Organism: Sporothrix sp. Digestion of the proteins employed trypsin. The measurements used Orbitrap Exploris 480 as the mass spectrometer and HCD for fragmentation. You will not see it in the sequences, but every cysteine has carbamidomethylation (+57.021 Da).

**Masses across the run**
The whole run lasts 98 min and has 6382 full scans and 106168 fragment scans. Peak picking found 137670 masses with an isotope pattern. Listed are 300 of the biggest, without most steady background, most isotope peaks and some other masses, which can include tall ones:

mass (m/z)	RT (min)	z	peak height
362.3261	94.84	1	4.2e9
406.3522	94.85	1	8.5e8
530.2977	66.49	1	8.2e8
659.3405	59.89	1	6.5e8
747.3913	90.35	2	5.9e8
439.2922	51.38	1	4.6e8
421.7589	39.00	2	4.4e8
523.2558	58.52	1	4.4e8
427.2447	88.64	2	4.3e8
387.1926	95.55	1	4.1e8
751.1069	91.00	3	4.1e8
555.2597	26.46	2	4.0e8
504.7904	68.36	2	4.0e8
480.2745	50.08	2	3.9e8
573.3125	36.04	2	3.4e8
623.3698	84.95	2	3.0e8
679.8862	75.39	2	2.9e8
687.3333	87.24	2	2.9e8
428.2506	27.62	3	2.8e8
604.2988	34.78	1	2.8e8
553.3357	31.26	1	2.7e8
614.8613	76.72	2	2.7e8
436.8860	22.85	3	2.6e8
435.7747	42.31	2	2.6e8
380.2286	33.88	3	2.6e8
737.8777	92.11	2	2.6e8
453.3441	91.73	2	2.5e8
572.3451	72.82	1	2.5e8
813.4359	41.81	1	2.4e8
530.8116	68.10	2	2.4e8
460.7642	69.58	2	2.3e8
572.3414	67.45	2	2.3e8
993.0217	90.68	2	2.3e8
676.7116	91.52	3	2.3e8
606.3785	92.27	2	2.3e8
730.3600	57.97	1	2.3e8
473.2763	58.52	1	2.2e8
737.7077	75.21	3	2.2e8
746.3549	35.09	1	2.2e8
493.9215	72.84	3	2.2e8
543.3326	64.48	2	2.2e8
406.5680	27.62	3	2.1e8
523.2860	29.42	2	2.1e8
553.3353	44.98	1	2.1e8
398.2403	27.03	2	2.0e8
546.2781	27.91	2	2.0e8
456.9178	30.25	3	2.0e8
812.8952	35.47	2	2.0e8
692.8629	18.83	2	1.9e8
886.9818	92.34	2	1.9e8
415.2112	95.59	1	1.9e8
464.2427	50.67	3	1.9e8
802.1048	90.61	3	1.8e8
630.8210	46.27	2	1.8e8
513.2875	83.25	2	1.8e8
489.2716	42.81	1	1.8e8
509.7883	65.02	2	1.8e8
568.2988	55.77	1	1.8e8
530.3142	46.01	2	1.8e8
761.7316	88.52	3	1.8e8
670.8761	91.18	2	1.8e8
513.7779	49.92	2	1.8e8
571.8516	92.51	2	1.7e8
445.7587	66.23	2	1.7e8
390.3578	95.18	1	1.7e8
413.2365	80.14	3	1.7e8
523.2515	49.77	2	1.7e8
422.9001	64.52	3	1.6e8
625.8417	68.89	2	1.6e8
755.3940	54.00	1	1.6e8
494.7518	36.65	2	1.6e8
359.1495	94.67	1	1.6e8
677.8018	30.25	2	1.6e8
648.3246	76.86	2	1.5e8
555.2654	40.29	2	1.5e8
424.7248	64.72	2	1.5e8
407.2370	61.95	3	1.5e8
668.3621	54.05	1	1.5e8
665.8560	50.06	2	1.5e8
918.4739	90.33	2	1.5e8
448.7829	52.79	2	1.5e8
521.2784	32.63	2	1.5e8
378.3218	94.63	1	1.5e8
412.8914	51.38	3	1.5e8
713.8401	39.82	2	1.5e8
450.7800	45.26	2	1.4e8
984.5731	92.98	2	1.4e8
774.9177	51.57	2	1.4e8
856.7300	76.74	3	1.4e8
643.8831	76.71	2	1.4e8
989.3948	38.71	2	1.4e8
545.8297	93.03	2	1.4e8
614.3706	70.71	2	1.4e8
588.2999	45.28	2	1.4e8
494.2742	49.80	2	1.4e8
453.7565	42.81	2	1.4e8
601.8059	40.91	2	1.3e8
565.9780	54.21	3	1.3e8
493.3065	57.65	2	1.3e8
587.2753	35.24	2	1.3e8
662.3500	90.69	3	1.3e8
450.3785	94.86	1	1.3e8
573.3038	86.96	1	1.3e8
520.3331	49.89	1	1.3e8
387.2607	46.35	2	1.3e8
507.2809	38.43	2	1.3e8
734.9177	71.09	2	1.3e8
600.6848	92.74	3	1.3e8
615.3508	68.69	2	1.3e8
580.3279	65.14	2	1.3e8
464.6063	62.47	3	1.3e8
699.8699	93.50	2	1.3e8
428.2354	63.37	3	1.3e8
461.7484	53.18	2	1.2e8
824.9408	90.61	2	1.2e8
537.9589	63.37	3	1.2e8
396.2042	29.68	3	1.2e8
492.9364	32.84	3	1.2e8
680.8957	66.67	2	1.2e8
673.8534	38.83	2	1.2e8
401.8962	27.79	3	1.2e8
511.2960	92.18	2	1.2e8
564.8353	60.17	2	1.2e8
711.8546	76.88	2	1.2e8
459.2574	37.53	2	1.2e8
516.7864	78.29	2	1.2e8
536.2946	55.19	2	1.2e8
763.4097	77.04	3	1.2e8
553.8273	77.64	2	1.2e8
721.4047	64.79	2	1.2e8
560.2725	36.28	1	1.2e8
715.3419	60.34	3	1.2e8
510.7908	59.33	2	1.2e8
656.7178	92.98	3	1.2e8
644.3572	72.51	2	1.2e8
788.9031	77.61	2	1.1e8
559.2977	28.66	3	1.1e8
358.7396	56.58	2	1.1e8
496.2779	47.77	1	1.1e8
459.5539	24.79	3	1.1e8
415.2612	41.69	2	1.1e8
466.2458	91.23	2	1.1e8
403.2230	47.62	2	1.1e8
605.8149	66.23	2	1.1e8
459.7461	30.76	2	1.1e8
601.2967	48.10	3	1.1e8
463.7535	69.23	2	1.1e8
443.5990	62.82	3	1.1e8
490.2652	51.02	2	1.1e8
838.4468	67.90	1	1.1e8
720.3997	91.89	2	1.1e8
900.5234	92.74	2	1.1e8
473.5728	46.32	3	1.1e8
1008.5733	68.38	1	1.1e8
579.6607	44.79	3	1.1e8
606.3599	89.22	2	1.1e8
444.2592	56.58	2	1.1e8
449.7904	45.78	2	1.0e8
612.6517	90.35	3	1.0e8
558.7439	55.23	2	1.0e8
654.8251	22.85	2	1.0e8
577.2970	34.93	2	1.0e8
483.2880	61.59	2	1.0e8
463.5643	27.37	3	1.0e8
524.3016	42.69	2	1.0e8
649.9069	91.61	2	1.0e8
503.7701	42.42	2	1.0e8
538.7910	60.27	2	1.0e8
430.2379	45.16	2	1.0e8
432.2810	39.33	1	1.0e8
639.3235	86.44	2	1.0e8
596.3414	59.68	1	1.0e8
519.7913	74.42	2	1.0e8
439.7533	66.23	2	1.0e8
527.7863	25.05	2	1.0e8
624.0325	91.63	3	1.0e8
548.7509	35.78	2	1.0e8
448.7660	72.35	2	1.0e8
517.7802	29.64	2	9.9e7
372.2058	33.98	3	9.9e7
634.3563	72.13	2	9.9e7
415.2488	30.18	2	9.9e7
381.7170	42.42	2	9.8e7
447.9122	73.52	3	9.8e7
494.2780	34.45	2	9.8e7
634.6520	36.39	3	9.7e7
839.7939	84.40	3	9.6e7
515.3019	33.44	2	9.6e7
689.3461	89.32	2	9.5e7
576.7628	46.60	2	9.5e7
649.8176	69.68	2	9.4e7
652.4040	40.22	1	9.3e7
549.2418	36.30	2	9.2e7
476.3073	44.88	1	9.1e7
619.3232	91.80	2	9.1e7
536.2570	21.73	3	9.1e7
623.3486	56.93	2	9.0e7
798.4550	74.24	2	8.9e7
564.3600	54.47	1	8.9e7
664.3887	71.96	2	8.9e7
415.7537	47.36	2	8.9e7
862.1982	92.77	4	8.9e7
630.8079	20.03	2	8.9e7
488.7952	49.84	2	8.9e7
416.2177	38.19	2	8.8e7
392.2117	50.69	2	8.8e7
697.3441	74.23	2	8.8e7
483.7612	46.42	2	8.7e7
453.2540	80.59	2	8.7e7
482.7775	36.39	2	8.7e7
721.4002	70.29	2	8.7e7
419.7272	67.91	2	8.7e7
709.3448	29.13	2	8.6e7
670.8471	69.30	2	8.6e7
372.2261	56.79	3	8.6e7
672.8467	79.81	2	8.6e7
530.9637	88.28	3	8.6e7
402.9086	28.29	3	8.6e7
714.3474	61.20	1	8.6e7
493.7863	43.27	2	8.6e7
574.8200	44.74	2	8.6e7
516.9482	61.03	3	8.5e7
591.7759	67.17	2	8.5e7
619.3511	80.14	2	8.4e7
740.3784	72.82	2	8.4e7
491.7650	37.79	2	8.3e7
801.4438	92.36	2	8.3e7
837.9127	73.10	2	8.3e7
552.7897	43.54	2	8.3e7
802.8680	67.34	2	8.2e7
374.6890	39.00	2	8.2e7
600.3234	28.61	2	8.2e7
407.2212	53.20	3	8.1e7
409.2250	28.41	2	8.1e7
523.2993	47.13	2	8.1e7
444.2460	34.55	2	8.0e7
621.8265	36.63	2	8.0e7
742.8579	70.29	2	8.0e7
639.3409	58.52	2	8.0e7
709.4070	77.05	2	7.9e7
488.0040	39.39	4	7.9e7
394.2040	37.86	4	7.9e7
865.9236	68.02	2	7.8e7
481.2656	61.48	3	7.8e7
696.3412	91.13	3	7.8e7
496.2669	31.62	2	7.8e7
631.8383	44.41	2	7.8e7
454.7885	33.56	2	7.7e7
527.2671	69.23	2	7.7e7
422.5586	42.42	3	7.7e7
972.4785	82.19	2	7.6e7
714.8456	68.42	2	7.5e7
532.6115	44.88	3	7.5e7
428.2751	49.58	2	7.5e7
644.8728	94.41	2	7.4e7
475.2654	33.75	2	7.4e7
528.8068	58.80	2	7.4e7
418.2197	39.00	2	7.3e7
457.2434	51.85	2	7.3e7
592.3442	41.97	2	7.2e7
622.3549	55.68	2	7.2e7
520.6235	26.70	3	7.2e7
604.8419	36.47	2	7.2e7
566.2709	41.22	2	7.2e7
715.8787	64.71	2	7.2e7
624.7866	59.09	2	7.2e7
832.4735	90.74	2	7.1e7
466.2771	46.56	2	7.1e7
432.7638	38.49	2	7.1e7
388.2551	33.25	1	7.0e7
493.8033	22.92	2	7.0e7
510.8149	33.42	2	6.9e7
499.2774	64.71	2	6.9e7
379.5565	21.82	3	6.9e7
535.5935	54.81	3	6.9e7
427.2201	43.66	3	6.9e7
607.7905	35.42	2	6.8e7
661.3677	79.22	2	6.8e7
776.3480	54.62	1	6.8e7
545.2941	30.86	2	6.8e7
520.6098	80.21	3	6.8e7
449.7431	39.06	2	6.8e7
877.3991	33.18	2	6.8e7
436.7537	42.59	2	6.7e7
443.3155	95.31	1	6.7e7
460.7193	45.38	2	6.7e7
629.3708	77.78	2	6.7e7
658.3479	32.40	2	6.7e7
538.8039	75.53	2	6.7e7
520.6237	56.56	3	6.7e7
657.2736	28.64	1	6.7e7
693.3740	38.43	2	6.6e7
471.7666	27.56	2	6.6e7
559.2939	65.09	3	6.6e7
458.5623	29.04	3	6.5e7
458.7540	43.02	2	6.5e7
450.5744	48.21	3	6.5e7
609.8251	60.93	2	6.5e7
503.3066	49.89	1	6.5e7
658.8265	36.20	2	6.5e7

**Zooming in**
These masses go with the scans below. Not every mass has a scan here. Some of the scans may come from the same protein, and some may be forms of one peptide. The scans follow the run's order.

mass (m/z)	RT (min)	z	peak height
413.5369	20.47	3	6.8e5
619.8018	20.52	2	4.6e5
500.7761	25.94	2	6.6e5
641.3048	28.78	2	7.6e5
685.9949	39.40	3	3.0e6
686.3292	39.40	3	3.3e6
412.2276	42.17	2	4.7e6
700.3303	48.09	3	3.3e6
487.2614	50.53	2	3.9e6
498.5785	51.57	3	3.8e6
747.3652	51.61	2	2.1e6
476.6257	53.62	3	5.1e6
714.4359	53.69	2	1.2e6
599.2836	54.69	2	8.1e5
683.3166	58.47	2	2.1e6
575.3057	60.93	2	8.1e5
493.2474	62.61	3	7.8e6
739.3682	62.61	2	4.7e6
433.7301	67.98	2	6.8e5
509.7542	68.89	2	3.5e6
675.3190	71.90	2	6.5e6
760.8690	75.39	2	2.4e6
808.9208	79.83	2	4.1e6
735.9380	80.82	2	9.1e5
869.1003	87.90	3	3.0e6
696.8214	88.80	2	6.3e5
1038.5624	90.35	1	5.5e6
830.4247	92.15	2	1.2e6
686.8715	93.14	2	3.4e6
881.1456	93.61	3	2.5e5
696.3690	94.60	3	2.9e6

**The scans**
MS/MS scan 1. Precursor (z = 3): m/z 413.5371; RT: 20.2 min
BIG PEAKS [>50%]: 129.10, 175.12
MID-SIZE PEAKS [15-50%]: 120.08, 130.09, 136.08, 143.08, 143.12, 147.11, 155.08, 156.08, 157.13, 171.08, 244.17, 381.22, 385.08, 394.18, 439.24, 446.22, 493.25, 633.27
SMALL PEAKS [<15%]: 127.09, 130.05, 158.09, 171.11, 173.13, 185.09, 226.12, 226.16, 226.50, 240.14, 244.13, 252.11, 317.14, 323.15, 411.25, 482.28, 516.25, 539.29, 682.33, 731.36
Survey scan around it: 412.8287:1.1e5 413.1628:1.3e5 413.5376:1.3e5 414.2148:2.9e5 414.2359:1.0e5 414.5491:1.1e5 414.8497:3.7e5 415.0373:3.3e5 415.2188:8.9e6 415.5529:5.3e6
Labelled peaks: y1 (147.11) | y5 (633.27) | y5++ (317.14) | b2 (252.11) | b3 (323.15) | b4 (394.18) | b5 (493.25) | y1-H2O (129.10) | y1-NH3 (130.09) | y2-NH3 (244.13)
Best candidate: NHAAVLPDCNK
Assignment confidence: 99%
Source protein: methylmalonate-semialdehyde dehydrogenase (CoA acylating) (ALD6_1, A0ABP0C986, Sporothrix eucalyptigena)

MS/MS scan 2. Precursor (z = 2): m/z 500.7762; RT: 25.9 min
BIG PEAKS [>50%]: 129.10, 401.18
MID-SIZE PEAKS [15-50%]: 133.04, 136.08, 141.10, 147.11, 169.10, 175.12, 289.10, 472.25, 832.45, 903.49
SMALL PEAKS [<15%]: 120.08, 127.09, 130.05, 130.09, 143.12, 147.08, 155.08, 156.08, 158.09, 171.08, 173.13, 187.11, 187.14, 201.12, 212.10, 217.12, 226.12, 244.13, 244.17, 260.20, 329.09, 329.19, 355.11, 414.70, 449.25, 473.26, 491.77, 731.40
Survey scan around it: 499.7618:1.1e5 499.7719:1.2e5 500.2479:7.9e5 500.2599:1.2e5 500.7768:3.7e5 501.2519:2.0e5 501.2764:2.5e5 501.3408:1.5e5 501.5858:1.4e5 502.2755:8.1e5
Labelled peaks: y1 (175.12) | y6 (731.40) | y7 (832.45) | y8 (903.49) | b2 (169.10) | y1-NH3 (158.09) | a2 (141.10) | p-H2O++ (491.77)
Best candidate: PATNELVTR
Assignment confidence: 99%
Source protein: a variant or close relative of methylmalonate-semialdehyde dehydrogenase (CoA acylating) (ALD6_1, A0ABP0C986, Sporothrix eucalyptigena)

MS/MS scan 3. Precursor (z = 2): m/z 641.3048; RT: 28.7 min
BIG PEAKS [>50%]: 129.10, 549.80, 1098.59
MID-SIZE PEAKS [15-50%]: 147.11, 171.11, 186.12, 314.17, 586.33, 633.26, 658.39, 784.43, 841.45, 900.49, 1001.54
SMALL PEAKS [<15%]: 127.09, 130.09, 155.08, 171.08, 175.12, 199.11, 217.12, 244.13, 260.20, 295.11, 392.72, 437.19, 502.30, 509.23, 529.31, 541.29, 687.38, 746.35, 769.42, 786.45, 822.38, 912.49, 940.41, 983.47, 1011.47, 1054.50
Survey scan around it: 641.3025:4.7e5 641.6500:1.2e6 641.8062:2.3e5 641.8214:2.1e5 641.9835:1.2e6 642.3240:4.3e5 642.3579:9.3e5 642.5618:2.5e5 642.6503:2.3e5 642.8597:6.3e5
Labelled peaks: y1 (147.11) | y5 (633.26) | y6 (746.35) | b4 (437.19) | y1-H2O (129.10) | y1-NH3 (130.09) | y2-NH3 (244.13)
Best candidate: [Carbamyl]-NHAAVLPDCNK
Assignment confidence: 40%
Competing matches: other (60%)
Source protein: methylmalonate-semialdehyde dehydrogenase (CoA acylating) (ALD6_1, A0ABP0C986, Sporothrix eucalyptigena), if the peptide is right

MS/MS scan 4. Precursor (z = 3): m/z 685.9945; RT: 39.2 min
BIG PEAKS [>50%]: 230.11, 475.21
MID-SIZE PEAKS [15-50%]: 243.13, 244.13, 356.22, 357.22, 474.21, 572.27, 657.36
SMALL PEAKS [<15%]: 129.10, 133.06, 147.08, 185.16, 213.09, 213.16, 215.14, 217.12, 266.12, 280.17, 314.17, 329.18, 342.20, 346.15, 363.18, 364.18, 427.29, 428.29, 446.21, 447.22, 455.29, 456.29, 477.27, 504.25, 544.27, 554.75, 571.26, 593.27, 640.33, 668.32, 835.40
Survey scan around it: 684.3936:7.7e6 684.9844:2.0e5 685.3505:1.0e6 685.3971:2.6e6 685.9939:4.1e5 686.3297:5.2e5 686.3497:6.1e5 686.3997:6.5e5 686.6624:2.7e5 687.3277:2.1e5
Labelled peaks: y6 (593.27) | y8 (835.40) | b10++ (554.75) | y1-H2O (129.10) | y3-H2O (346.15) | b5-H2O (571.26) | b5-NH3 (572.27)
Best candidate: TNVHHFSGNNIELGTACGK
Assignment confidence: 60%
Competing matches: other (40%)
Source protein: 60S ribosomal protein L30 (RPL30, A0ABP0D1W2, Sporothrix eucalyptigena), if the peptide is right

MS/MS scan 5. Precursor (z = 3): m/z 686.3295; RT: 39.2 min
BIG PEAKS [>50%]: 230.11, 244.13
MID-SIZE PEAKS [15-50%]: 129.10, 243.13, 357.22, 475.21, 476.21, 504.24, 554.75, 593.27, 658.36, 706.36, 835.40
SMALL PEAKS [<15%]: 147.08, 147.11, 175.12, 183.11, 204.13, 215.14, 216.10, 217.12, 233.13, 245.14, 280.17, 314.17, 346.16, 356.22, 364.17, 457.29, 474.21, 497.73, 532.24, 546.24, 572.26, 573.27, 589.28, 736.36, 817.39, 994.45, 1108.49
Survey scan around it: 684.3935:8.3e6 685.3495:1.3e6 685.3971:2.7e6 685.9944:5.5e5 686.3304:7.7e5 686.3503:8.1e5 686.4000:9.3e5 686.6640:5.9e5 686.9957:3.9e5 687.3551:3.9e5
Labelled peaks: y1 (147.11) | y2 (204.13) | y3 (364.17) | y6 (593.27) | y7 (706.36) | y8 (835.40) | b2 (216.10) | b5 (589.28) | b6 (736.36) | b9 (994.45) | b9++ (497.73) | b10 (1108.49) | b10++ (554.75) | y1-H2O (129.10) | y8-H2O (817.39) | b5-NH3 (572.26) | b10-NH3++ (546.24) | GTA internal (230.11) | IEL internal (356.22) | b5-NH3 isotope (573.27)
Best candidate: TNVHHFSGNNIELGTACGK with an M+1 precursor
Assignment confidence: 99%
Source protein: 60S ribosomal protein L30 (RPL30, A0ABP0D1W2, Sporothrix eucalyptigena)

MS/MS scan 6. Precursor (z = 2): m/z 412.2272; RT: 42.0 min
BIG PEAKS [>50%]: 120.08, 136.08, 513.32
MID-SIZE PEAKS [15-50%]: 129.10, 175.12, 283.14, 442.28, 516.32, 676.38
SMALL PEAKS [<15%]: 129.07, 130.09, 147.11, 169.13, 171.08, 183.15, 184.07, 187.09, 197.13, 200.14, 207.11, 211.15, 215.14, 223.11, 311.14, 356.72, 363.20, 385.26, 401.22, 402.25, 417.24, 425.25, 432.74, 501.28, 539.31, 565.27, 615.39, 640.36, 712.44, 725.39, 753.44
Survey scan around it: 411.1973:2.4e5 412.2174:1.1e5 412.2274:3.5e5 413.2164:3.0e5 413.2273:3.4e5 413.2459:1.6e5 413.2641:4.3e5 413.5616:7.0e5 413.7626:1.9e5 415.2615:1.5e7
Labelled peaks: y1 (175.12) | y3 (385.26) | y4 (442.28) | y5 (513.32) | y6 (676.38) | b2 (311.14) | y4-NH3 (425.25) | a2 (283.14) | AG internal (129.07) | PI-CO internal (183.15) | PI internal (211.15) | imm(F) (120.08) | imm(Y) (136.08)
Best candidate: FYAGPIR
Assignment confidence: 90%
Source protein: N19m, NADH-ubiquinone oxidoreductase 9.5 kDa subunit (N19M, A0ABP0DZY2, Sporothrix epigloea)

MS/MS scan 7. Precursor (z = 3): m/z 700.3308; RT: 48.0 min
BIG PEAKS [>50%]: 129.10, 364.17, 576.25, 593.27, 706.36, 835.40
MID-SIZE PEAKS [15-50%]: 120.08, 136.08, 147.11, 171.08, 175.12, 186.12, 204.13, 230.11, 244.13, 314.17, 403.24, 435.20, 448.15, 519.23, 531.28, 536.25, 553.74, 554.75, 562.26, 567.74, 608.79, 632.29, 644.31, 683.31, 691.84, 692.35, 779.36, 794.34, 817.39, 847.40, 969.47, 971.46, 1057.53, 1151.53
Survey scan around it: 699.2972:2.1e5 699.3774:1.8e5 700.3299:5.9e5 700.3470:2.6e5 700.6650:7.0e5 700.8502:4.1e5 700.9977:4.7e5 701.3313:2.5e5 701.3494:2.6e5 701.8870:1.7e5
Labelled peaks: y1 (147.11) | y2 (204.13) | y3 (364.17) | y4 (435.20) | y5 (536.25) | y6 (593.27) | y7 (706.36) | y8 (835.40) | b5 (632.29) | b6 (779.36) | b9++ (519.23) | b10++ (576.25) | y1-H2O (129.10) | y2-H2O (186.12) | y8-H2O (817.39) | y12-NH3++ (608.79) | b10-NH3++ (567.74) | GTA internal (230.11) | imm(F) (120.08)
Best candidate: [Carbamyl]-TNVHHFSGNNIELGTACGK
Assignment confidence: 75%
Competing matches: other (25%)
Source protein: 60S ribosomal protein L30 (RPL30, A0ABP0D1W2, Sporothrix eucalyptigena), if the peptide is right

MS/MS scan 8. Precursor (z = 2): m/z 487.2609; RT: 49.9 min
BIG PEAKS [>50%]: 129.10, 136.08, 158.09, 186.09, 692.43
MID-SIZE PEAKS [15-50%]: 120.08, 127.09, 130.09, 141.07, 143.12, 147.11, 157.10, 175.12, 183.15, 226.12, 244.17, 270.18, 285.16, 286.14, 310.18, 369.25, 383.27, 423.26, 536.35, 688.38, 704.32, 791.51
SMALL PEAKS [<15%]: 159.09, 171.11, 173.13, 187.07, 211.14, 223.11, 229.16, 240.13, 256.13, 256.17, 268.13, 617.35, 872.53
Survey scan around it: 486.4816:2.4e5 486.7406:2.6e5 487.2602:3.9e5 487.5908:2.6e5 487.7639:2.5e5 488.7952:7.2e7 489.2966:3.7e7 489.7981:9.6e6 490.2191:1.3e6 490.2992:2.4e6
Labelled peaks: y1 (175.12) | y5 (617.35) | y6 (688.38) | b2 (187.07) | b3 (286.14) | y1-NH3 (158.09) | b3-H2O (268.13)
Best candidate: ADVAMPTLR
Assignment confidence: 95%
Source protein: methylmalonate-semialdehyde dehydrogenase (CoA acylating) (ALD6_1, A0ABP0C986, Sporothrix eucalyptigena)

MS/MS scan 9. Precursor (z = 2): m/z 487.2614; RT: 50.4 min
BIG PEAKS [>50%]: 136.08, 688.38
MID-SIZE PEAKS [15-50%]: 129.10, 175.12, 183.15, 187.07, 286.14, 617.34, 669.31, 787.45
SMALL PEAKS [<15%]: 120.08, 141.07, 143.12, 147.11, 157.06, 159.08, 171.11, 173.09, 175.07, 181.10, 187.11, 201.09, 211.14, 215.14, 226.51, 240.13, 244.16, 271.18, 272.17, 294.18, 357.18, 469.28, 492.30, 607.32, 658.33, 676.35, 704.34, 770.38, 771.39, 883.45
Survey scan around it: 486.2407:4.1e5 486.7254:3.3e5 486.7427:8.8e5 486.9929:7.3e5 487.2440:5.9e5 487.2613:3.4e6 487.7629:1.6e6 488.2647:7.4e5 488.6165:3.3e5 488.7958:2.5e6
Same precursor as scan 8. Shared peaks include that scan's b2, b3, y1, y5 and y6.
Labelled peaks: y1 (175.12) | y5 (617.34) | y6 (688.38) | y7 (787.45) | b2 (187.07) | b3 (286.14) | b4 (357.18) | y2-NH3 (271.18) | y4-NH3 (469.28) | a2 (159.08) | VA-CO internal (143.12) | VA internal (171.11) | TL internal (215.14)
Best candidate: ADVAMPTLR
Assignment confidence: 99%
Source protein: methylmalonate-semialdehyde dehydrogenase (CoA acylating) (ALD6_1, A0ABP0C986, Sporothrix eucalyptigena)

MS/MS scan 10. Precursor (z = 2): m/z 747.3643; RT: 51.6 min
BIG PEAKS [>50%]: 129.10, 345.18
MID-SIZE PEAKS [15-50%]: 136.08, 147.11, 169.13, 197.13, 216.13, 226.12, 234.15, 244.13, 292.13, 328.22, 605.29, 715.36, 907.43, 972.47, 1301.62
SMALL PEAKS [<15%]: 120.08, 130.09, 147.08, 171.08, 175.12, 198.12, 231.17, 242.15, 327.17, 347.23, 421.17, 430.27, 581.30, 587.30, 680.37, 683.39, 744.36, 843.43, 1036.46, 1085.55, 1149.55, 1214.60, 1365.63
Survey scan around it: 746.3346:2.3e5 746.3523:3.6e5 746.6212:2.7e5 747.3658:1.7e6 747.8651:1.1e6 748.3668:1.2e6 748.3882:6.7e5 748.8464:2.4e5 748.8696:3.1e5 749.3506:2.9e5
Labelled peaks: y1 (147.11) | y2 (234.15) | y3 (347.23) | y5 (581.30) | y6 (744.36) | y7 (907.43) | y8 (1036.46) | y9 (1149.55) | y11 (1365.63) | b2 (216.13) | b3 (345.18) | b5 (587.30) | y1-H2O (129.10) | y1-NH3 (130.09) | y4-CH4SO (430.27) | y6-CH4SO (680.37) | y7-CH4SO (843.43) | y8-CH4SO (972.47) | y9-CH4SO (1085.55) | y10-CH4SO (1214.60) | y11-CH4SO (1301.62) | b2-H2O (198.12) | b3-H2O (327.17) | p-CH4SO++ (715.36) | imm(Y) (136.08)
Best candidate: KSELEYYSM[Oxidation]LSK
Assignment confidence: 99%
Source protein: 60S ribosomal protein L30 (RPL30, A0ABP0D1W2, Sporothrix eucalyptigena)

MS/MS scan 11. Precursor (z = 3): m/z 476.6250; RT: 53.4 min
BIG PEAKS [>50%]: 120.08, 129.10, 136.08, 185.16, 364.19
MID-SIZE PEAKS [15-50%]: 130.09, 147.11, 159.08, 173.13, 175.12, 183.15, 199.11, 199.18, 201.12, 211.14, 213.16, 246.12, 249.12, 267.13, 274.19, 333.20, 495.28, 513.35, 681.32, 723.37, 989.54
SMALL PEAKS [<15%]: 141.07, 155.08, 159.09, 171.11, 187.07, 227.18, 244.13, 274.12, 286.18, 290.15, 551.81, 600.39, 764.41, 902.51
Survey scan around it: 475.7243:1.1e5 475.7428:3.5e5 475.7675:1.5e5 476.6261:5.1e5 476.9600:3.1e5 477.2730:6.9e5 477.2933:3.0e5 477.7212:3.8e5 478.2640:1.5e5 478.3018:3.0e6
Labelled peaks: y1 (147.11) | y4 (513.35) | y5 (600.39) | y8 (902.51) | y9 (989.54) | y9++ (495.28) | y10++ (551.81) | b2 (213.16) | y1-H2O (129.10) | y1-NH3 (130.09) | a2 (185.16)
Best candidate: LVLISSNTSPLRK
Assignment confidence: 99%
Source protein: 60S ribosomal protein L30 (RPL30, A0ABP0D1W2, Sporothrix eucalyptigena)

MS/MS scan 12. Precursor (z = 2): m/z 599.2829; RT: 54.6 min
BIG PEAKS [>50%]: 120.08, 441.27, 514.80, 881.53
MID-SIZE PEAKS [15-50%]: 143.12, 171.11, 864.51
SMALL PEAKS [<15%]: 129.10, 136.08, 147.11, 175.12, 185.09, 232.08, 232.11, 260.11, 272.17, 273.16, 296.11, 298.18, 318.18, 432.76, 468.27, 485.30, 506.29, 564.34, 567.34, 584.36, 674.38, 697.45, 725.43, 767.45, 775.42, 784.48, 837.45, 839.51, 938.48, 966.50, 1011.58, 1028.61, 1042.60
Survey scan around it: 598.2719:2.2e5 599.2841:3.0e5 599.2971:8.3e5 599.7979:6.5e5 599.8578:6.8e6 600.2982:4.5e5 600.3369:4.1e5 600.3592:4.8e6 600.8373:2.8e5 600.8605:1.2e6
Labelled peaks: y1 (175.12) | y6 (674.38) | y7 (837.45) | y8 (966.50) | b2 (232.08) | imm(Y) (136.08)
Best candidate: ACEYSIEGLR
Assignment confidence: 90%
Source protein: Major facilitator superfamily (MFS) profile domain-containing protein (SEUCBS140593_004205, A0ABP0BLG8, Sporothrix eucalyptigena)

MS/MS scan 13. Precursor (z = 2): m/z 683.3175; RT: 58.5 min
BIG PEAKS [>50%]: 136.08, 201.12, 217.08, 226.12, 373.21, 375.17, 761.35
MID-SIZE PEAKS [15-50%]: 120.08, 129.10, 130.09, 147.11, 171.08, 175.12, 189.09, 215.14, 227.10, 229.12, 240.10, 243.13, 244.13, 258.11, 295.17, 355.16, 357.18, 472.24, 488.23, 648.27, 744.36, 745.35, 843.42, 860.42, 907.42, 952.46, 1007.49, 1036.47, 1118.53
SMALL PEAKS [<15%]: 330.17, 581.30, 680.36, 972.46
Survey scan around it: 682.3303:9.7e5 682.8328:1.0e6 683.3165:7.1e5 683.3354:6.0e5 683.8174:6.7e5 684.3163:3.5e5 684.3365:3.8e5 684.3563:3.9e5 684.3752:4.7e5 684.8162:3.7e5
Against scan 10, this peptide measures about 128.09 Da lighter. Shared peaks include scan 10's y1, y5, y6, y7 and y8. Shifted by that mass: scan 10's b3 to 217.08 (b2 here).
Labelled peaks: y1 (147.11) | y5 (581.30) | y6 (744.36) | y7 (907.42) | y8 (1036.47) | b2 (217.08) | b3 (330.17) | y1-H2O (129.10) | y1-NH3 (130.09) | y6-CH4SO (680.36) | y7-CH4SO (843.42) | a2 (189.09) | imm(Y) (136.08)
Best candidate: SELEYYSM[Oxidation]LSK
Assignment confidence: 99%
Source protein: 60S ribosomal protein L30 (RPL30, A0ABP0D1W2, Sporothrix eucalyptigena)
Probable co-eluting peptide: VEQFVLCDPEK [z=2] - b2 (229.12) | b3 (357.18) | y3 (373.21) | y5 (648.27) | y6 (761.35) | y7 (860.42) | y8 (1007.49)

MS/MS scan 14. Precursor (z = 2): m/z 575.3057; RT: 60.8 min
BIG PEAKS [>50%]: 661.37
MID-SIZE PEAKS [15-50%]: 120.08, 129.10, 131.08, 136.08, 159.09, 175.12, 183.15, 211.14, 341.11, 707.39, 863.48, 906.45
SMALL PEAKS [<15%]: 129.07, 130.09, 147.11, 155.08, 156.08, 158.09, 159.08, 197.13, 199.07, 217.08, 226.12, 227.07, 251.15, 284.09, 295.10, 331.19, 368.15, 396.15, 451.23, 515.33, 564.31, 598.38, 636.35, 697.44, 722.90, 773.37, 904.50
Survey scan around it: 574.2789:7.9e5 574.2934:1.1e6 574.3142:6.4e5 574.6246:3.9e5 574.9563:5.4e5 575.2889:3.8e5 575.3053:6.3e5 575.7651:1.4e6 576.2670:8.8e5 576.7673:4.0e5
Labelled peaks: y1 (175.12) | y5 (636.35) | y6 (707.39) | y8 (863.48) | b2 (129.07) | a3 (158.09) | imm(F) (120.08)
Best candidate: GAGTGVASFLNR
Assignment confidence: 90%
Source protein: Major facilitator superfamily (MFS) profile domain-containing protein (SEUCBS140593_004205, A0ABP0BLG8, Sporothrix eucalyptigena)
Probable co-eluting peptide: EDGGMPLFER [z=2] - y3 (451.23) | y4 (564.31) | y5 (661.37) | y8 (906.45)

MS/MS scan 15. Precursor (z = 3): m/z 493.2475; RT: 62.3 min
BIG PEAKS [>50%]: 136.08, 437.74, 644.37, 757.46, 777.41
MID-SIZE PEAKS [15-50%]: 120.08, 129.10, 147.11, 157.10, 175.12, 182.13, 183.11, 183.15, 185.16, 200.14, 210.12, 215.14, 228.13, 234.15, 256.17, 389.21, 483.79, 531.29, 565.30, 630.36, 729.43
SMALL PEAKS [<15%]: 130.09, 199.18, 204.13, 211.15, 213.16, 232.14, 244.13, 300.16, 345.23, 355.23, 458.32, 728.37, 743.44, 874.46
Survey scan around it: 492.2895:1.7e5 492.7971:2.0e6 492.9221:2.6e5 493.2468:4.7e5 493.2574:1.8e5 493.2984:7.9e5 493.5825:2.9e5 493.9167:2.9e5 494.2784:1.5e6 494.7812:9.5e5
Compared with scan 10, this peptide measures about 15.99 Da lighter. The peaks in common include that scan's y1 and y2. Shifted by that mass: scan 10's y5 to 565.30, y6 to 728.37.
Labelled peaks: y1 (147.11) | y2 (234.15) | y5 (565.30) | y6 (728.37) | y1-H2O (129.10) | y1-NH3 (130.09) | imm(Y) (136.08)
Best candidate: KSELEYYSMLSK
Assignment confidence: 90%
Source protein: 60S ribosomal protein L30 (RPL30, A0ABP0D1W2, Sporothrix eucalyptigena)

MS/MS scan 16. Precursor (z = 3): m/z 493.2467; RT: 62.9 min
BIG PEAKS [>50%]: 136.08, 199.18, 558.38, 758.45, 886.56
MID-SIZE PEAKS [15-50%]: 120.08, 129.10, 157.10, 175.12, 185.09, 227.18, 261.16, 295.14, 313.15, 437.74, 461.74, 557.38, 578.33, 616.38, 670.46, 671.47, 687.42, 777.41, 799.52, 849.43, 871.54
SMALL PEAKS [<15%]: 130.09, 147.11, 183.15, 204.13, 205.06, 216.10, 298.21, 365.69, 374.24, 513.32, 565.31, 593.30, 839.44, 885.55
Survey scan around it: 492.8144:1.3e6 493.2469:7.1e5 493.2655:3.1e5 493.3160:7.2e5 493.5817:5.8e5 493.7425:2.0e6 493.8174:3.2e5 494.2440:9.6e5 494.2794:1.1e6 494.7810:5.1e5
Labelled peaks: y1 (147.11) | y5 (565.31) | y1-H2O (129.10) | y1-NH3 (130.09) | imm(Y) (136.08)
Best candidate: KSELEYYSMLSK
Assignment confidence: 60%
Competing matches: MTADEATPLRSASK (5%); other (35%)
More than one peptide fits the precursor and some of the fragments.
Source protein: 60S ribosomal protein L30 (RPL30, A0ABP0D1W2, Sporothrix eucalyptigena), if the peptide is right

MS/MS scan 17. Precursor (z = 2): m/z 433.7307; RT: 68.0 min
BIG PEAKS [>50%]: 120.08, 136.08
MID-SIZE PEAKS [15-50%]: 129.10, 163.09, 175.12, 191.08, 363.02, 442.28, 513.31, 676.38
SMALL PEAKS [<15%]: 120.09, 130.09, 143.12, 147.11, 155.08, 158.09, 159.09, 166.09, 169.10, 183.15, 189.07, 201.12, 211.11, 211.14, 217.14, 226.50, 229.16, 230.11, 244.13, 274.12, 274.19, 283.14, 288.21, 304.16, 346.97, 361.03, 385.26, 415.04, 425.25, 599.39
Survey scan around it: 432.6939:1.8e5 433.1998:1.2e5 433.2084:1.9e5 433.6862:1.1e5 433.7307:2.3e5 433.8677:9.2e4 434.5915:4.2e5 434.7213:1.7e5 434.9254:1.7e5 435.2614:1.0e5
Compared with scan 6, the neutral mass is about 43.01 Da heavier. Shared peaks include scan 6's y1, y3, y4, y5 and y6.
Labelled peaks: y1 (175.12) | y2 (288.21) | y3 (385.26) | y4 (442.28) | y5 (513.31) | y6 (676.38) | b1 (191.08) | y1-NH3 (158.09) | y4-NH3 (425.25) | a1 (163.09) | GP internal (155.08) | PI-CO internal (183.15) | PI internal (211.14) | imm(F) (120.08) | imm(Y) (136.08)
Best candidate: [Carbamyl]-FYAGPIR
Assignment confidence: 90%
Source protein: N19m, NADH-ubiquinone oxidoreductase 9.5 kDa subunit (N19M, A0ABP0DZY2, Sporothrix epigloea)

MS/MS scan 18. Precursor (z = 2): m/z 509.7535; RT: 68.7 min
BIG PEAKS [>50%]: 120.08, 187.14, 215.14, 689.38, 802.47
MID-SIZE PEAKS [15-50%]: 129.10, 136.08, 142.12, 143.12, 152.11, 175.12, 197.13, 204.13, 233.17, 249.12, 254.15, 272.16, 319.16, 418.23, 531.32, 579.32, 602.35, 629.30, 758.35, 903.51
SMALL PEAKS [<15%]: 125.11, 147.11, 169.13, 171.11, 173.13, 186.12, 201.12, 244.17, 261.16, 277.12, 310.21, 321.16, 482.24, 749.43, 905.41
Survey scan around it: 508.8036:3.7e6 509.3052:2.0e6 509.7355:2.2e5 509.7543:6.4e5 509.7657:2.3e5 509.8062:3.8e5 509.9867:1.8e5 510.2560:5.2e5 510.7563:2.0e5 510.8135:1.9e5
Labelled peaks: y1 (175.12) | y4 (482.24) | y5 (629.30) | y6 (758.35) | y7 (905.41) | b2 (261.16) | y2-NH3 (321.16) | a2 (233.17) | imm(F) (120.08) | imm(Y) (136.08)
Best candidate: LFEFGSYR
Assignment confidence: 90%
Source protein: Major facilitator superfamily (MFS) profile domain-containing protein (SEUCBS140593_004205, A0ABP0BLG8, Sporothrix eucalyptigena)

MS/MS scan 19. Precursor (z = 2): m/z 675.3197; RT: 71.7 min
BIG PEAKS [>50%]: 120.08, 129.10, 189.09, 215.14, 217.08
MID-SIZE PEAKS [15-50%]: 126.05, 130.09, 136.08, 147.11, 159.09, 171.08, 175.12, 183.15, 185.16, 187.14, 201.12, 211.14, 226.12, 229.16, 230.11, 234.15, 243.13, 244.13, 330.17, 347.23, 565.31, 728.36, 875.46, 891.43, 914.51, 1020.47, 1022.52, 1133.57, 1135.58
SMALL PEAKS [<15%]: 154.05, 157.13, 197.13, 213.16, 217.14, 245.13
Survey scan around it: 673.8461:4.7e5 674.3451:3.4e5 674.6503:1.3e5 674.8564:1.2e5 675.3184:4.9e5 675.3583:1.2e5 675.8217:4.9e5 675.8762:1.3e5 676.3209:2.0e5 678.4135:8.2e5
Relative to scan 13, this peptide measures about 16.00 Da lighter. Shared peaks include scan 13's b2, b3 and y1. Moved by the same mass: that scan's y5 to 565.31, y6 to 728.36, y7 to 891.43, y8 to 1020.47.
Labelled peaks: y1 (147.11) | y2 (234.15) | y3 (347.23) | y5 (565.31) | y6 (728.36) | y7 (891.43) | y8 (1020.47) | y9 (1133.57) | b2 (217.08) | b3 (330.17) | y1-H2O (129.10) | y1-NH3 (130.09) | a2 (189.09) | imm(Y) (136.08)
Best candidate: SELEYYSMLSK
Assignment confidence: 99%
Source protein: 60S ribosomal protein L30 (RPL30, A0ABP0D1W2, Sporothrix eucalyptigena)

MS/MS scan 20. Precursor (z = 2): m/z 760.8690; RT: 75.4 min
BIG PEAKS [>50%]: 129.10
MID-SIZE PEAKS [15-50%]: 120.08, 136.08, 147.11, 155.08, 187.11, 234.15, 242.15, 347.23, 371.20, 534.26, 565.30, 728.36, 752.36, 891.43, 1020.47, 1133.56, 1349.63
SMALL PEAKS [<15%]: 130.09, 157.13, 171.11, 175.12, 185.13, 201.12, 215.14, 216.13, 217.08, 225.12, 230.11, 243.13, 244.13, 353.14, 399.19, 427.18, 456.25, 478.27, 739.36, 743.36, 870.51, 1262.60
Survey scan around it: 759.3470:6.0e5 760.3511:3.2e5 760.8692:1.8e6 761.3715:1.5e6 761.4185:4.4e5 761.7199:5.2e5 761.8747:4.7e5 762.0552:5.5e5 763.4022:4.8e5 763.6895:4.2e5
Relative to scan 15, this peptide measures about 43.00 Da heavier. Recurring here: that scan's y1, y2, y5 and y6.
Labelled peaks: y1 (147.11) | y2 (234.15) | y3 (347.23) | y4 (478.27) | y5 (565.30) | y6 (728.36) | y7 (891.43) | y8 (1020.47) | y9 (1133.56) | y10 (1262.60) | y11 (1349.63) | y1-H2O (129.10) | y1-NH3 (130.09) | y2-H2O (216.13) | p-NH3++ (752.36) | LS internal (201.12) | EL-CO internal (215.14) | SE internal (217.08) | EL-H2O internal (225.12) | EL internal (243.13) | imm(Y) (136.08)
Best candidate: [Carbamyl]-KSELEYYSMLSK
Assignment confidence: 90%
Source protein: 60S ribosomal protein L30 (RPL30, A0ABP0D1W2, Sporothrix eucalyptigena)

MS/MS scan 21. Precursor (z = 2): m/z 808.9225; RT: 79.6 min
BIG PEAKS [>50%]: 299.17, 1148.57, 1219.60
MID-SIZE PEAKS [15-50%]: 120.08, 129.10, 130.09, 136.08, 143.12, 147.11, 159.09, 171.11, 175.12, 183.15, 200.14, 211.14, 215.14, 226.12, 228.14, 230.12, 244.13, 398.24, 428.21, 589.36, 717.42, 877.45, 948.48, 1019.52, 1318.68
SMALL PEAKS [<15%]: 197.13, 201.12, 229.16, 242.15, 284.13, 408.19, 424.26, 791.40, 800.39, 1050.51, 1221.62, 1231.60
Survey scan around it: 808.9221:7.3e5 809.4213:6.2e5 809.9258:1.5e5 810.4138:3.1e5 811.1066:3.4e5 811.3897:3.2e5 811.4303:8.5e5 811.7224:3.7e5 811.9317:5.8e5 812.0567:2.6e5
Labelled peaks: y1 (147.11) | y5 (589.36) | y7 (717.42) | y8 (877.45) | y9 (948.48) | y10 (1019.52) | y11 (1148.57) | y12 (1219.60) | y13 (1318.68) | b2 (171.11) | b3 (299.17) | b4 (398.24) | y1-H2O (129.10) | y1-NH3 (130.09) | a2 (143.12) | QV-CO internal (200.14) | QV internal (228.14) | LQ internal (242.15) | QVAE internal (428.21)
Best candidate: GLQVAEAACGASELLK
Assignment confidence: 99%
Source protein: methylmalonate-semialdehyde dehydrogenase (CoA acylating) (ALD6_1, A0ABP0C986, Sporothrix eucalyptigena)

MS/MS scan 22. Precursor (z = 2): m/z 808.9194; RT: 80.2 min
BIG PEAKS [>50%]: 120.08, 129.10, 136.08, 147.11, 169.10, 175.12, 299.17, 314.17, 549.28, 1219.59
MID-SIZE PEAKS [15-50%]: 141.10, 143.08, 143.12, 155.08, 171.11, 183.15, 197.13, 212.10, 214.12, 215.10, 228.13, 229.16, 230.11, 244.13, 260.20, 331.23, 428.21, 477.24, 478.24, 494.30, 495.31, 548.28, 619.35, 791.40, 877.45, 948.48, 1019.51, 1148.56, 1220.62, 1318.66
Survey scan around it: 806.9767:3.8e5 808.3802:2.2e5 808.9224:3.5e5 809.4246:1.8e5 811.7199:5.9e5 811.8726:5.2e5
Same precursor as scan 21. Recurring here: scan 21's b3, y1, y8, y9, y10, y11, y12 and y13.
Labelled peaks: y1 (147.11) | y2 (260.20) | y8 (877.45) | y9 (948.48) | y10 (1019.51) | y11 (1148.56) | y12 (1219.59) | y13 (1318.66) | b2 (171.11) | b3 (299.17) | y1-H2O (129.10) | a2 (143.12)
Best candidate: GLQVAEAACGASELLK
Assignment confidence: 99%
Source protein: methylmalonate-semialdehyde dehydrogenase (CoA acylating) (ALD6_1, A0ABP0C986, Sporothrix eucalyptigena)

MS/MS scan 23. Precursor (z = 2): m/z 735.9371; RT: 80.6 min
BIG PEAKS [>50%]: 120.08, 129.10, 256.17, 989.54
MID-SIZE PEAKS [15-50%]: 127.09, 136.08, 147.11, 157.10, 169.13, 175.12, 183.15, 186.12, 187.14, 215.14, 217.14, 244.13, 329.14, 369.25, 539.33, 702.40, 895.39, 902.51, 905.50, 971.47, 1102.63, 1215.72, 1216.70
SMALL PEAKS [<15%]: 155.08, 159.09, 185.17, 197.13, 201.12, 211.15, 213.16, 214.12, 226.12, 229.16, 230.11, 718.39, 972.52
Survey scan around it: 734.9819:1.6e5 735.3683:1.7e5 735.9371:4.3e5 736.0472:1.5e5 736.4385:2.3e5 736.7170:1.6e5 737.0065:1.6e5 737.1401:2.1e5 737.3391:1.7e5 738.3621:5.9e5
Relative to scan 11, this peptide measures about 43.01 Da heavier. The peaks in common include scan 11's y1, y8 and y9. Moved by the same mass: scan 11's b2 to 256.17.
Labelled peaks: y1 (147.11) | y8 (902.51) | y9 (989.54) | y10 (1102.63) | y11 (1215.72) | b1 (157.10) | b2 (256.17) | b3 (369.25) | y9-NH3 (972.52) | a1 (129.10) | PL-CO internal (183.15) | VL-CO internal (185.17) | IS internal (201.12) | PL internal (211.15) | VL internal (213.16)
Best candidate: [Carbamyl]-LVLISSNTSPLRK
Assignment confidence: 85%
Competing matches: other (15%)
Source protein: 60S ribosomal protein L30 (RPL30, A0ABP0D1W2, Sporothrix eucalyptigena)

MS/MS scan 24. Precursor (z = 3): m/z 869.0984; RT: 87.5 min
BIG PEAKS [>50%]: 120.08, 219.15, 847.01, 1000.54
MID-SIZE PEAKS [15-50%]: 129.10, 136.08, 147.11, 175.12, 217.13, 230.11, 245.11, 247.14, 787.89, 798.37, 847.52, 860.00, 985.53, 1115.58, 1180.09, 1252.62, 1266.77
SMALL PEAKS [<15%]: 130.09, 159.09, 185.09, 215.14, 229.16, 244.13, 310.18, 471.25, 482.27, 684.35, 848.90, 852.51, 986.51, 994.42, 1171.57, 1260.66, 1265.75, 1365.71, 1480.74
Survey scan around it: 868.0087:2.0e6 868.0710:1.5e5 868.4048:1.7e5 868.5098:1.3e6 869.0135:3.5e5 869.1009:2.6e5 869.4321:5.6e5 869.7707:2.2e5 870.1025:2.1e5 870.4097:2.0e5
Labelled peaks: y1 (175.12) | y9 (1000.54) | y10 (1115.58) | y11 (1252.62) | y12 (1365.71) | y13 (1480.74) | y21++ (1180.09) | b2 (247.14) | a2 (219.15) | imm(F) (120.08)
Best candidate: FVASETTEFIDLHDPATNELVTR
Assignment confidence: 90%
Source protein: a variant or close relative of methylmalonate-semialdehyde dehydrogenase (CoA acylating) (ALD6_1, A0ABP0C986, Sporothrix eucalyptigena)

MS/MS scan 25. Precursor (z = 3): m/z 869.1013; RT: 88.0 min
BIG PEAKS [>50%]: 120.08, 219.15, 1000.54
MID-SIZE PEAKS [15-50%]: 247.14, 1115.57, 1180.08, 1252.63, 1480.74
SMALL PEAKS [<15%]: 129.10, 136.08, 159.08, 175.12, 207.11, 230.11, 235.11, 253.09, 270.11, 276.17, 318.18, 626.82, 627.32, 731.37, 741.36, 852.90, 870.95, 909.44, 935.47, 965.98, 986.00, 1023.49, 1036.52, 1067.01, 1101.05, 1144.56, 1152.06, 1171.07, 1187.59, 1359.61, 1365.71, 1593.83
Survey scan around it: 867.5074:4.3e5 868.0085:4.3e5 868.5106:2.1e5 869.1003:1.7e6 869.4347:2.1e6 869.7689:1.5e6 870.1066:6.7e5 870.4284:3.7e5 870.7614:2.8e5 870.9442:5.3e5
Same precursor as scan 24. Recurring here: scan 24's b2, y1, y9, y10, y11, y12, y13 and y21++.
Labelled peaks: y1 (175.12) | y2 (276.17) | y9 (1000.54) | y10 (1115.57) | y11 (1252.63) | y11++ (626.82) | y12 (1365.71) | y13 (1480.74) | y14 (1593.83) | y15++ (870.95) | y16++ (935.47) | y17++ (986.00) | y18++ (1036.52) | y19++ (1101.05) | y20++ (1144.56) | y21++ (1180.08) | b2 (247.14) | b3 (318.18) | y21-H2O++ (1171.07) | a2 (219.15) | AS internal (159.08) | HD internal (253.09) | imm(F) (120.08) | y11++ isotope (627.32)
Best candidate: FVASETTEFIDLHDPATNELVTR
Assignment confidence: 99%
Source protein: a variant or close relative of methylmalonate-semialdehyde dehydrogenase (CoA acylating) (ALD6_1, A0ABP0C986, Sporothrix eucalyptigena)

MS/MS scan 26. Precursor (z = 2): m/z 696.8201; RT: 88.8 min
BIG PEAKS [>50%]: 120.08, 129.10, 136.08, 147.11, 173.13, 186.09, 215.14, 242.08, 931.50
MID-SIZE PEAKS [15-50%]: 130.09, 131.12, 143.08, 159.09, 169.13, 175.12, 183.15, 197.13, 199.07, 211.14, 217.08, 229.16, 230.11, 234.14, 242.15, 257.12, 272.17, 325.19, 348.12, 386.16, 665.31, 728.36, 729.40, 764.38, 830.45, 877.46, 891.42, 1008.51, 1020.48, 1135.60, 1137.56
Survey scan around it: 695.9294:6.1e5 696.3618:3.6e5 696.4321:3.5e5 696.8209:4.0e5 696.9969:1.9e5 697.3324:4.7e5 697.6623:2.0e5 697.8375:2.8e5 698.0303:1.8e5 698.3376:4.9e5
Labelled peaks: y1 (147.11) | y2 (234.14) | y6 (728.36) | y7 (891.42) | y8 (1020.48) | y1-H2O (129.10) | y1-NH3 (130.09) | b2-H2O (242.08) | imm(Y) (136.08)
Best candidate: [Carbamyl]-SELEYYSMLSK
Assignment confidence: 35%
Competing matches: other (65%)
Source protein: 60S ribosomal protein L30 (RPL30, A0ABP0D1W2, Sporothrix eucalyptigena), if the peptide is right

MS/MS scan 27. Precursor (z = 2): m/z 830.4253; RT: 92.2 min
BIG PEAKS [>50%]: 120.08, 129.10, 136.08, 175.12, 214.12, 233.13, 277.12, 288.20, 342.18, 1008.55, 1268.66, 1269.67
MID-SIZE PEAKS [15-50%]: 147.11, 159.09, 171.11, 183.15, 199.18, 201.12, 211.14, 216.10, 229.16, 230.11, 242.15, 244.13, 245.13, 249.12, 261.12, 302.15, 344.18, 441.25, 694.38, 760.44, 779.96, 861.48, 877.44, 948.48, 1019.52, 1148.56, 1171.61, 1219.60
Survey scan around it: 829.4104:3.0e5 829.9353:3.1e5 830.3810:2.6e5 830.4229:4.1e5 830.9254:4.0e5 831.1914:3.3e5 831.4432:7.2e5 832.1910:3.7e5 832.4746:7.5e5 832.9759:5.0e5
Relative to scan 21, the neutral mass is about 43.01 Da heavier. The peaks in common include that scan's y1, y8, y9, y10, y11 and y12. Shifted by that mass: that scan's b2 to 214.12, b3 to 342.18, b4 to 441.25.
Labelled peaks: y1 (147.11) | y8 (877.44) | y9 (948.48) | y10 (1019.52) | y11 (1148.56) | y12 (1219.60) | b2 (214.12) | b3 (342.18) | b4 (441.25) | y1-H2O (129.10) | GAS internal (216.10)
Best candidate: [Carbamyl]-GLQVAEAACGASELLK
Assignment confidence: 85%
Competing matches: other (15%)
Source protein: methylmalonate-semialdehyde dehydrogenase (CoA acylating) (ALD6_1, A0ABP0C986, Sporothrix eucalyptigena)

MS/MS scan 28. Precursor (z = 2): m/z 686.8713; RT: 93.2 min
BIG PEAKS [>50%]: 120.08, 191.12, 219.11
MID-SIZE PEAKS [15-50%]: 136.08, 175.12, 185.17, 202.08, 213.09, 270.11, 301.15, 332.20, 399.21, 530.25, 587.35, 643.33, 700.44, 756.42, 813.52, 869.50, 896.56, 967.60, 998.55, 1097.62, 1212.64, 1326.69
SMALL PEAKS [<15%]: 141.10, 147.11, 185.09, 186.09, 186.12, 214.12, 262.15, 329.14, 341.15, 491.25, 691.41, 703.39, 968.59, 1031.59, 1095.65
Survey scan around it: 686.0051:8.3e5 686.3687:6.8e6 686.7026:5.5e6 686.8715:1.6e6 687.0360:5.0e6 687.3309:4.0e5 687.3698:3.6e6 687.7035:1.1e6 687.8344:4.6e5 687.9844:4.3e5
Labelled peaks: y1 (175.12) | y5 (587.35) | y6 (700.44) | y7 (813.52) | y9 (1031.59) | b2 (213.09) | b3 (270.11) | b4 (341.15) | y11-CH4SO (1095.65) | a2 (185.09)
Best candidate: DPGAAM[Oxidation]ILAELVR with an M+1 precursor
Assignment confidence: 99%
Source protein: methylmalonate-semialdehyde dehydrogenase (CoA acylating) (ALD6_1, A0ABP0C986, Sporothrix eucalyptigena)

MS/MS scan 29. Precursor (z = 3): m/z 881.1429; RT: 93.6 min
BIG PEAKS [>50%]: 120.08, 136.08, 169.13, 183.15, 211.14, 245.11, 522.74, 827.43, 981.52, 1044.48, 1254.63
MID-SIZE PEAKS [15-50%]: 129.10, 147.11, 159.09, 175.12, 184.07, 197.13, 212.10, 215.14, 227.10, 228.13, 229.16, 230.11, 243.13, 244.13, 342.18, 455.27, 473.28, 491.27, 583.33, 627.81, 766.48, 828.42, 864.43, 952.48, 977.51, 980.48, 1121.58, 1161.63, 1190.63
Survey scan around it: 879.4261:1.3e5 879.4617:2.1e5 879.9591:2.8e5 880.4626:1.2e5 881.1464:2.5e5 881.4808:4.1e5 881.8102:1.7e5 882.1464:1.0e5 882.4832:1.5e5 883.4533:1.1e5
Labelled peaks: y1 (147.11) | y9 (1044.48) | y9++ (522.74) | y11 (1254.63) | y11++ (627.81) | b2 (243.13) | b10 (981.52) | y1-H2O (129.10) | y2-NH3 (244.13) | y9-CH4SO (980.48) | a2 (215.14) | GQVG internal (342.18) | imm(F) (120.08)
Best candidate: IEAGQVGINVPIPVPLPM[Oxidation]FSFTGNK
Assignment confidence: 60%
Competing matches: other (40%)
Source protein: methylmalonate-semialdehyde dehydrogenase (CoA acylating) (ALD6_1, A0ABP0C986, Sporothrix eucalyptigena), if the peptide is right

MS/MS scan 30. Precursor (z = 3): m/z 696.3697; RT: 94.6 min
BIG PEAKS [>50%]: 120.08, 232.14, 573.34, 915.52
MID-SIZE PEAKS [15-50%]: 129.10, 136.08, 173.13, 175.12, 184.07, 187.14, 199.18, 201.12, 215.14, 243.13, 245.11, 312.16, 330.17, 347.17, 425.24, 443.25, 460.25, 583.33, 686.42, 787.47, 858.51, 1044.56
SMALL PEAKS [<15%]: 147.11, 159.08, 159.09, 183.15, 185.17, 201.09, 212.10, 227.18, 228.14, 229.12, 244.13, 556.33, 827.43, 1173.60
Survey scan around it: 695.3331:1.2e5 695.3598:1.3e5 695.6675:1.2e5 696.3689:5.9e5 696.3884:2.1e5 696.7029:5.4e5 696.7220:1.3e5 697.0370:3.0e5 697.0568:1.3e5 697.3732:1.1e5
Labelled peaks: no ion series assigned
Best candidate: unassigned

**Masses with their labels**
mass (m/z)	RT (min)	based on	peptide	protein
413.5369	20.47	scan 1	NHAAVLPDCNK	methylmalonate-semialdehyde dehydrogenase (CoA acylating) (A0ABP0C986)
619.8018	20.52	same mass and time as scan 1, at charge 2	NHAAVLPDCNK	methylmalonate-semialdehyde dehydrogenase (CoA acylating) (A0ABP0C986)
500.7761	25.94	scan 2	PATNELVTR	a variant or close relative of methylmalonate-semialdehyde dehydrogenase (CoA acylating) (A0ABP0C986)
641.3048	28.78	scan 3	[Carbamyl]-NHAAVLPDCNK (only a guess)	methylmalonate-semialdehyde dehydrogenase (CoA acylating) (A0ABP0C986), if the peptide is right
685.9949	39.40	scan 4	TNVHHFSGNNIELGTACGK (uncertain)	RPL30, if the peptide is right
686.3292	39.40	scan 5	TNVHHFSGNNIELGTACGK with an M+1 precursor	RPL30
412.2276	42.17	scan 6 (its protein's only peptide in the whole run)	FYAGPIR	N19M (rests on one peptide)
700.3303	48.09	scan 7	[Carbamyl]-TNVHHFSGNNIELGTACGK (uncertain)	RPL30, if the peptide is right
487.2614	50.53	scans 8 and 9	ADVAMPTLR	methylmalonate-semialdehyde dehydrogenase (CoA acylating) (A0ABP0C986)
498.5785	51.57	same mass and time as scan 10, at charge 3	KSELEYYSM[Oxidation]LSK	RPL30
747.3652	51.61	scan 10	KSELEYYSM[Oxidation]LSK	RPL30
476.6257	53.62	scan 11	LVLISSNTSPLRK	RPL30
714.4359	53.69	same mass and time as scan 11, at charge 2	LVLISSNTSPLRK	RPL30
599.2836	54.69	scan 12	ACEYSIEGLR	Major facilitator superfamily (MFS) profile domain-containing protein (A0ABP0BLG8)
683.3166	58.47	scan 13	SELEYYSM[Oxidation]LSK	RPL30
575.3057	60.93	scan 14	GAGTGVASFLNR	Major facilitator superfamily (MFS) profile domain-containing protein (A0ABP0BLG8)
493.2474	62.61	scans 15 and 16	KSELEYYSMLSK	RPL30
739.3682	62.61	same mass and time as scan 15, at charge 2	KSELEYYSMLSK	RPL30
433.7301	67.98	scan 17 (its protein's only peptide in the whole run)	[Carbamyl]-FYAGPIR	N19M (rests on one peptide)
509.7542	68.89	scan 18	LFEFGSYR	Major facilitator superfamily (MFS) profile domain-containing protein (A0ABP0BLG8)
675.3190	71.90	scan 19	SELEYYSMLSK	RPL30
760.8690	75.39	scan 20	[Carbamyl]-KSELEYYSMLSK	RPL30
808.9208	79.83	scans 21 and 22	GLQVAEAACGASELLK	methylmalonate-semialdehyde dehydrogenase (CoA acylating) (A0ABP0C986)
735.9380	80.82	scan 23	[Carbamyl]-LVLISSNTSPLRK	RPL30
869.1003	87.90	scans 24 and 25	FVASETTEFIDLHDPATNELVTR	a variant or close relative of methylmalonate-semialdehyde dehydrogenase (CoA acylating) (A0ABP0C986)
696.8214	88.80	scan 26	[Carbamyl]-SELEYYSMLSK (only a guess)	RPL30, if the peptide is right
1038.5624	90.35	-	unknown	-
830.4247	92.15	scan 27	[Carbamyl]-GLQVAEAACGASELLK	methylmalonate-semialdehyde dehydrogenase (CoA acylating) (A0ABP0C986)
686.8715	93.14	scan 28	DPGAAM[Oxidation]ILAELVR with an M+1 precursor	methylmalonate-semialdehyde dehydrogenase (CoA acylating) (A0ABP0C986)
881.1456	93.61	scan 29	IEAGQVGINVPIPVPLPM[Oxidation]FSFTGNK (uncertain)	methylmalonate-semialdehyde dehydrogenase (CoA acylating) (A0ABP0C986), if the peptide is right
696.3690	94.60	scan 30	unknown	-

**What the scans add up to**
- Scans 1, 2, 8, 9, 21, 22, 24, 25, 27 and 28: 6 peptides of methylmalonate-semialdehyde dehydrogenase (CoA acylating) (ALD6_1, A0ABP0C986, Sporothrix eucalyptigena) or of its close relatives. Scans 3 and 29 may belong here too.
- Scans 5, 10, 11, 13, 15, 19, 20 and 23: 4 peptides of 60S ribosomal protein L30 (RPL30, A0ABP0D1W2, Sporothrix eucalyptigena). These scans cover residues 44-86 of its 109 residues. Scans 4, 7, 16 and 26 may belong here too.
- Scans 12, 14 and 18: 3 peptides of Major facilitator superfamily (MFS) profile domain-containing protein (SEUCBS140593_004205, A0ABP0BLG8, Sporothrix eucalyptigena). These scans cover residues 14-21, 116-125 and 630-641 of its 690 residues.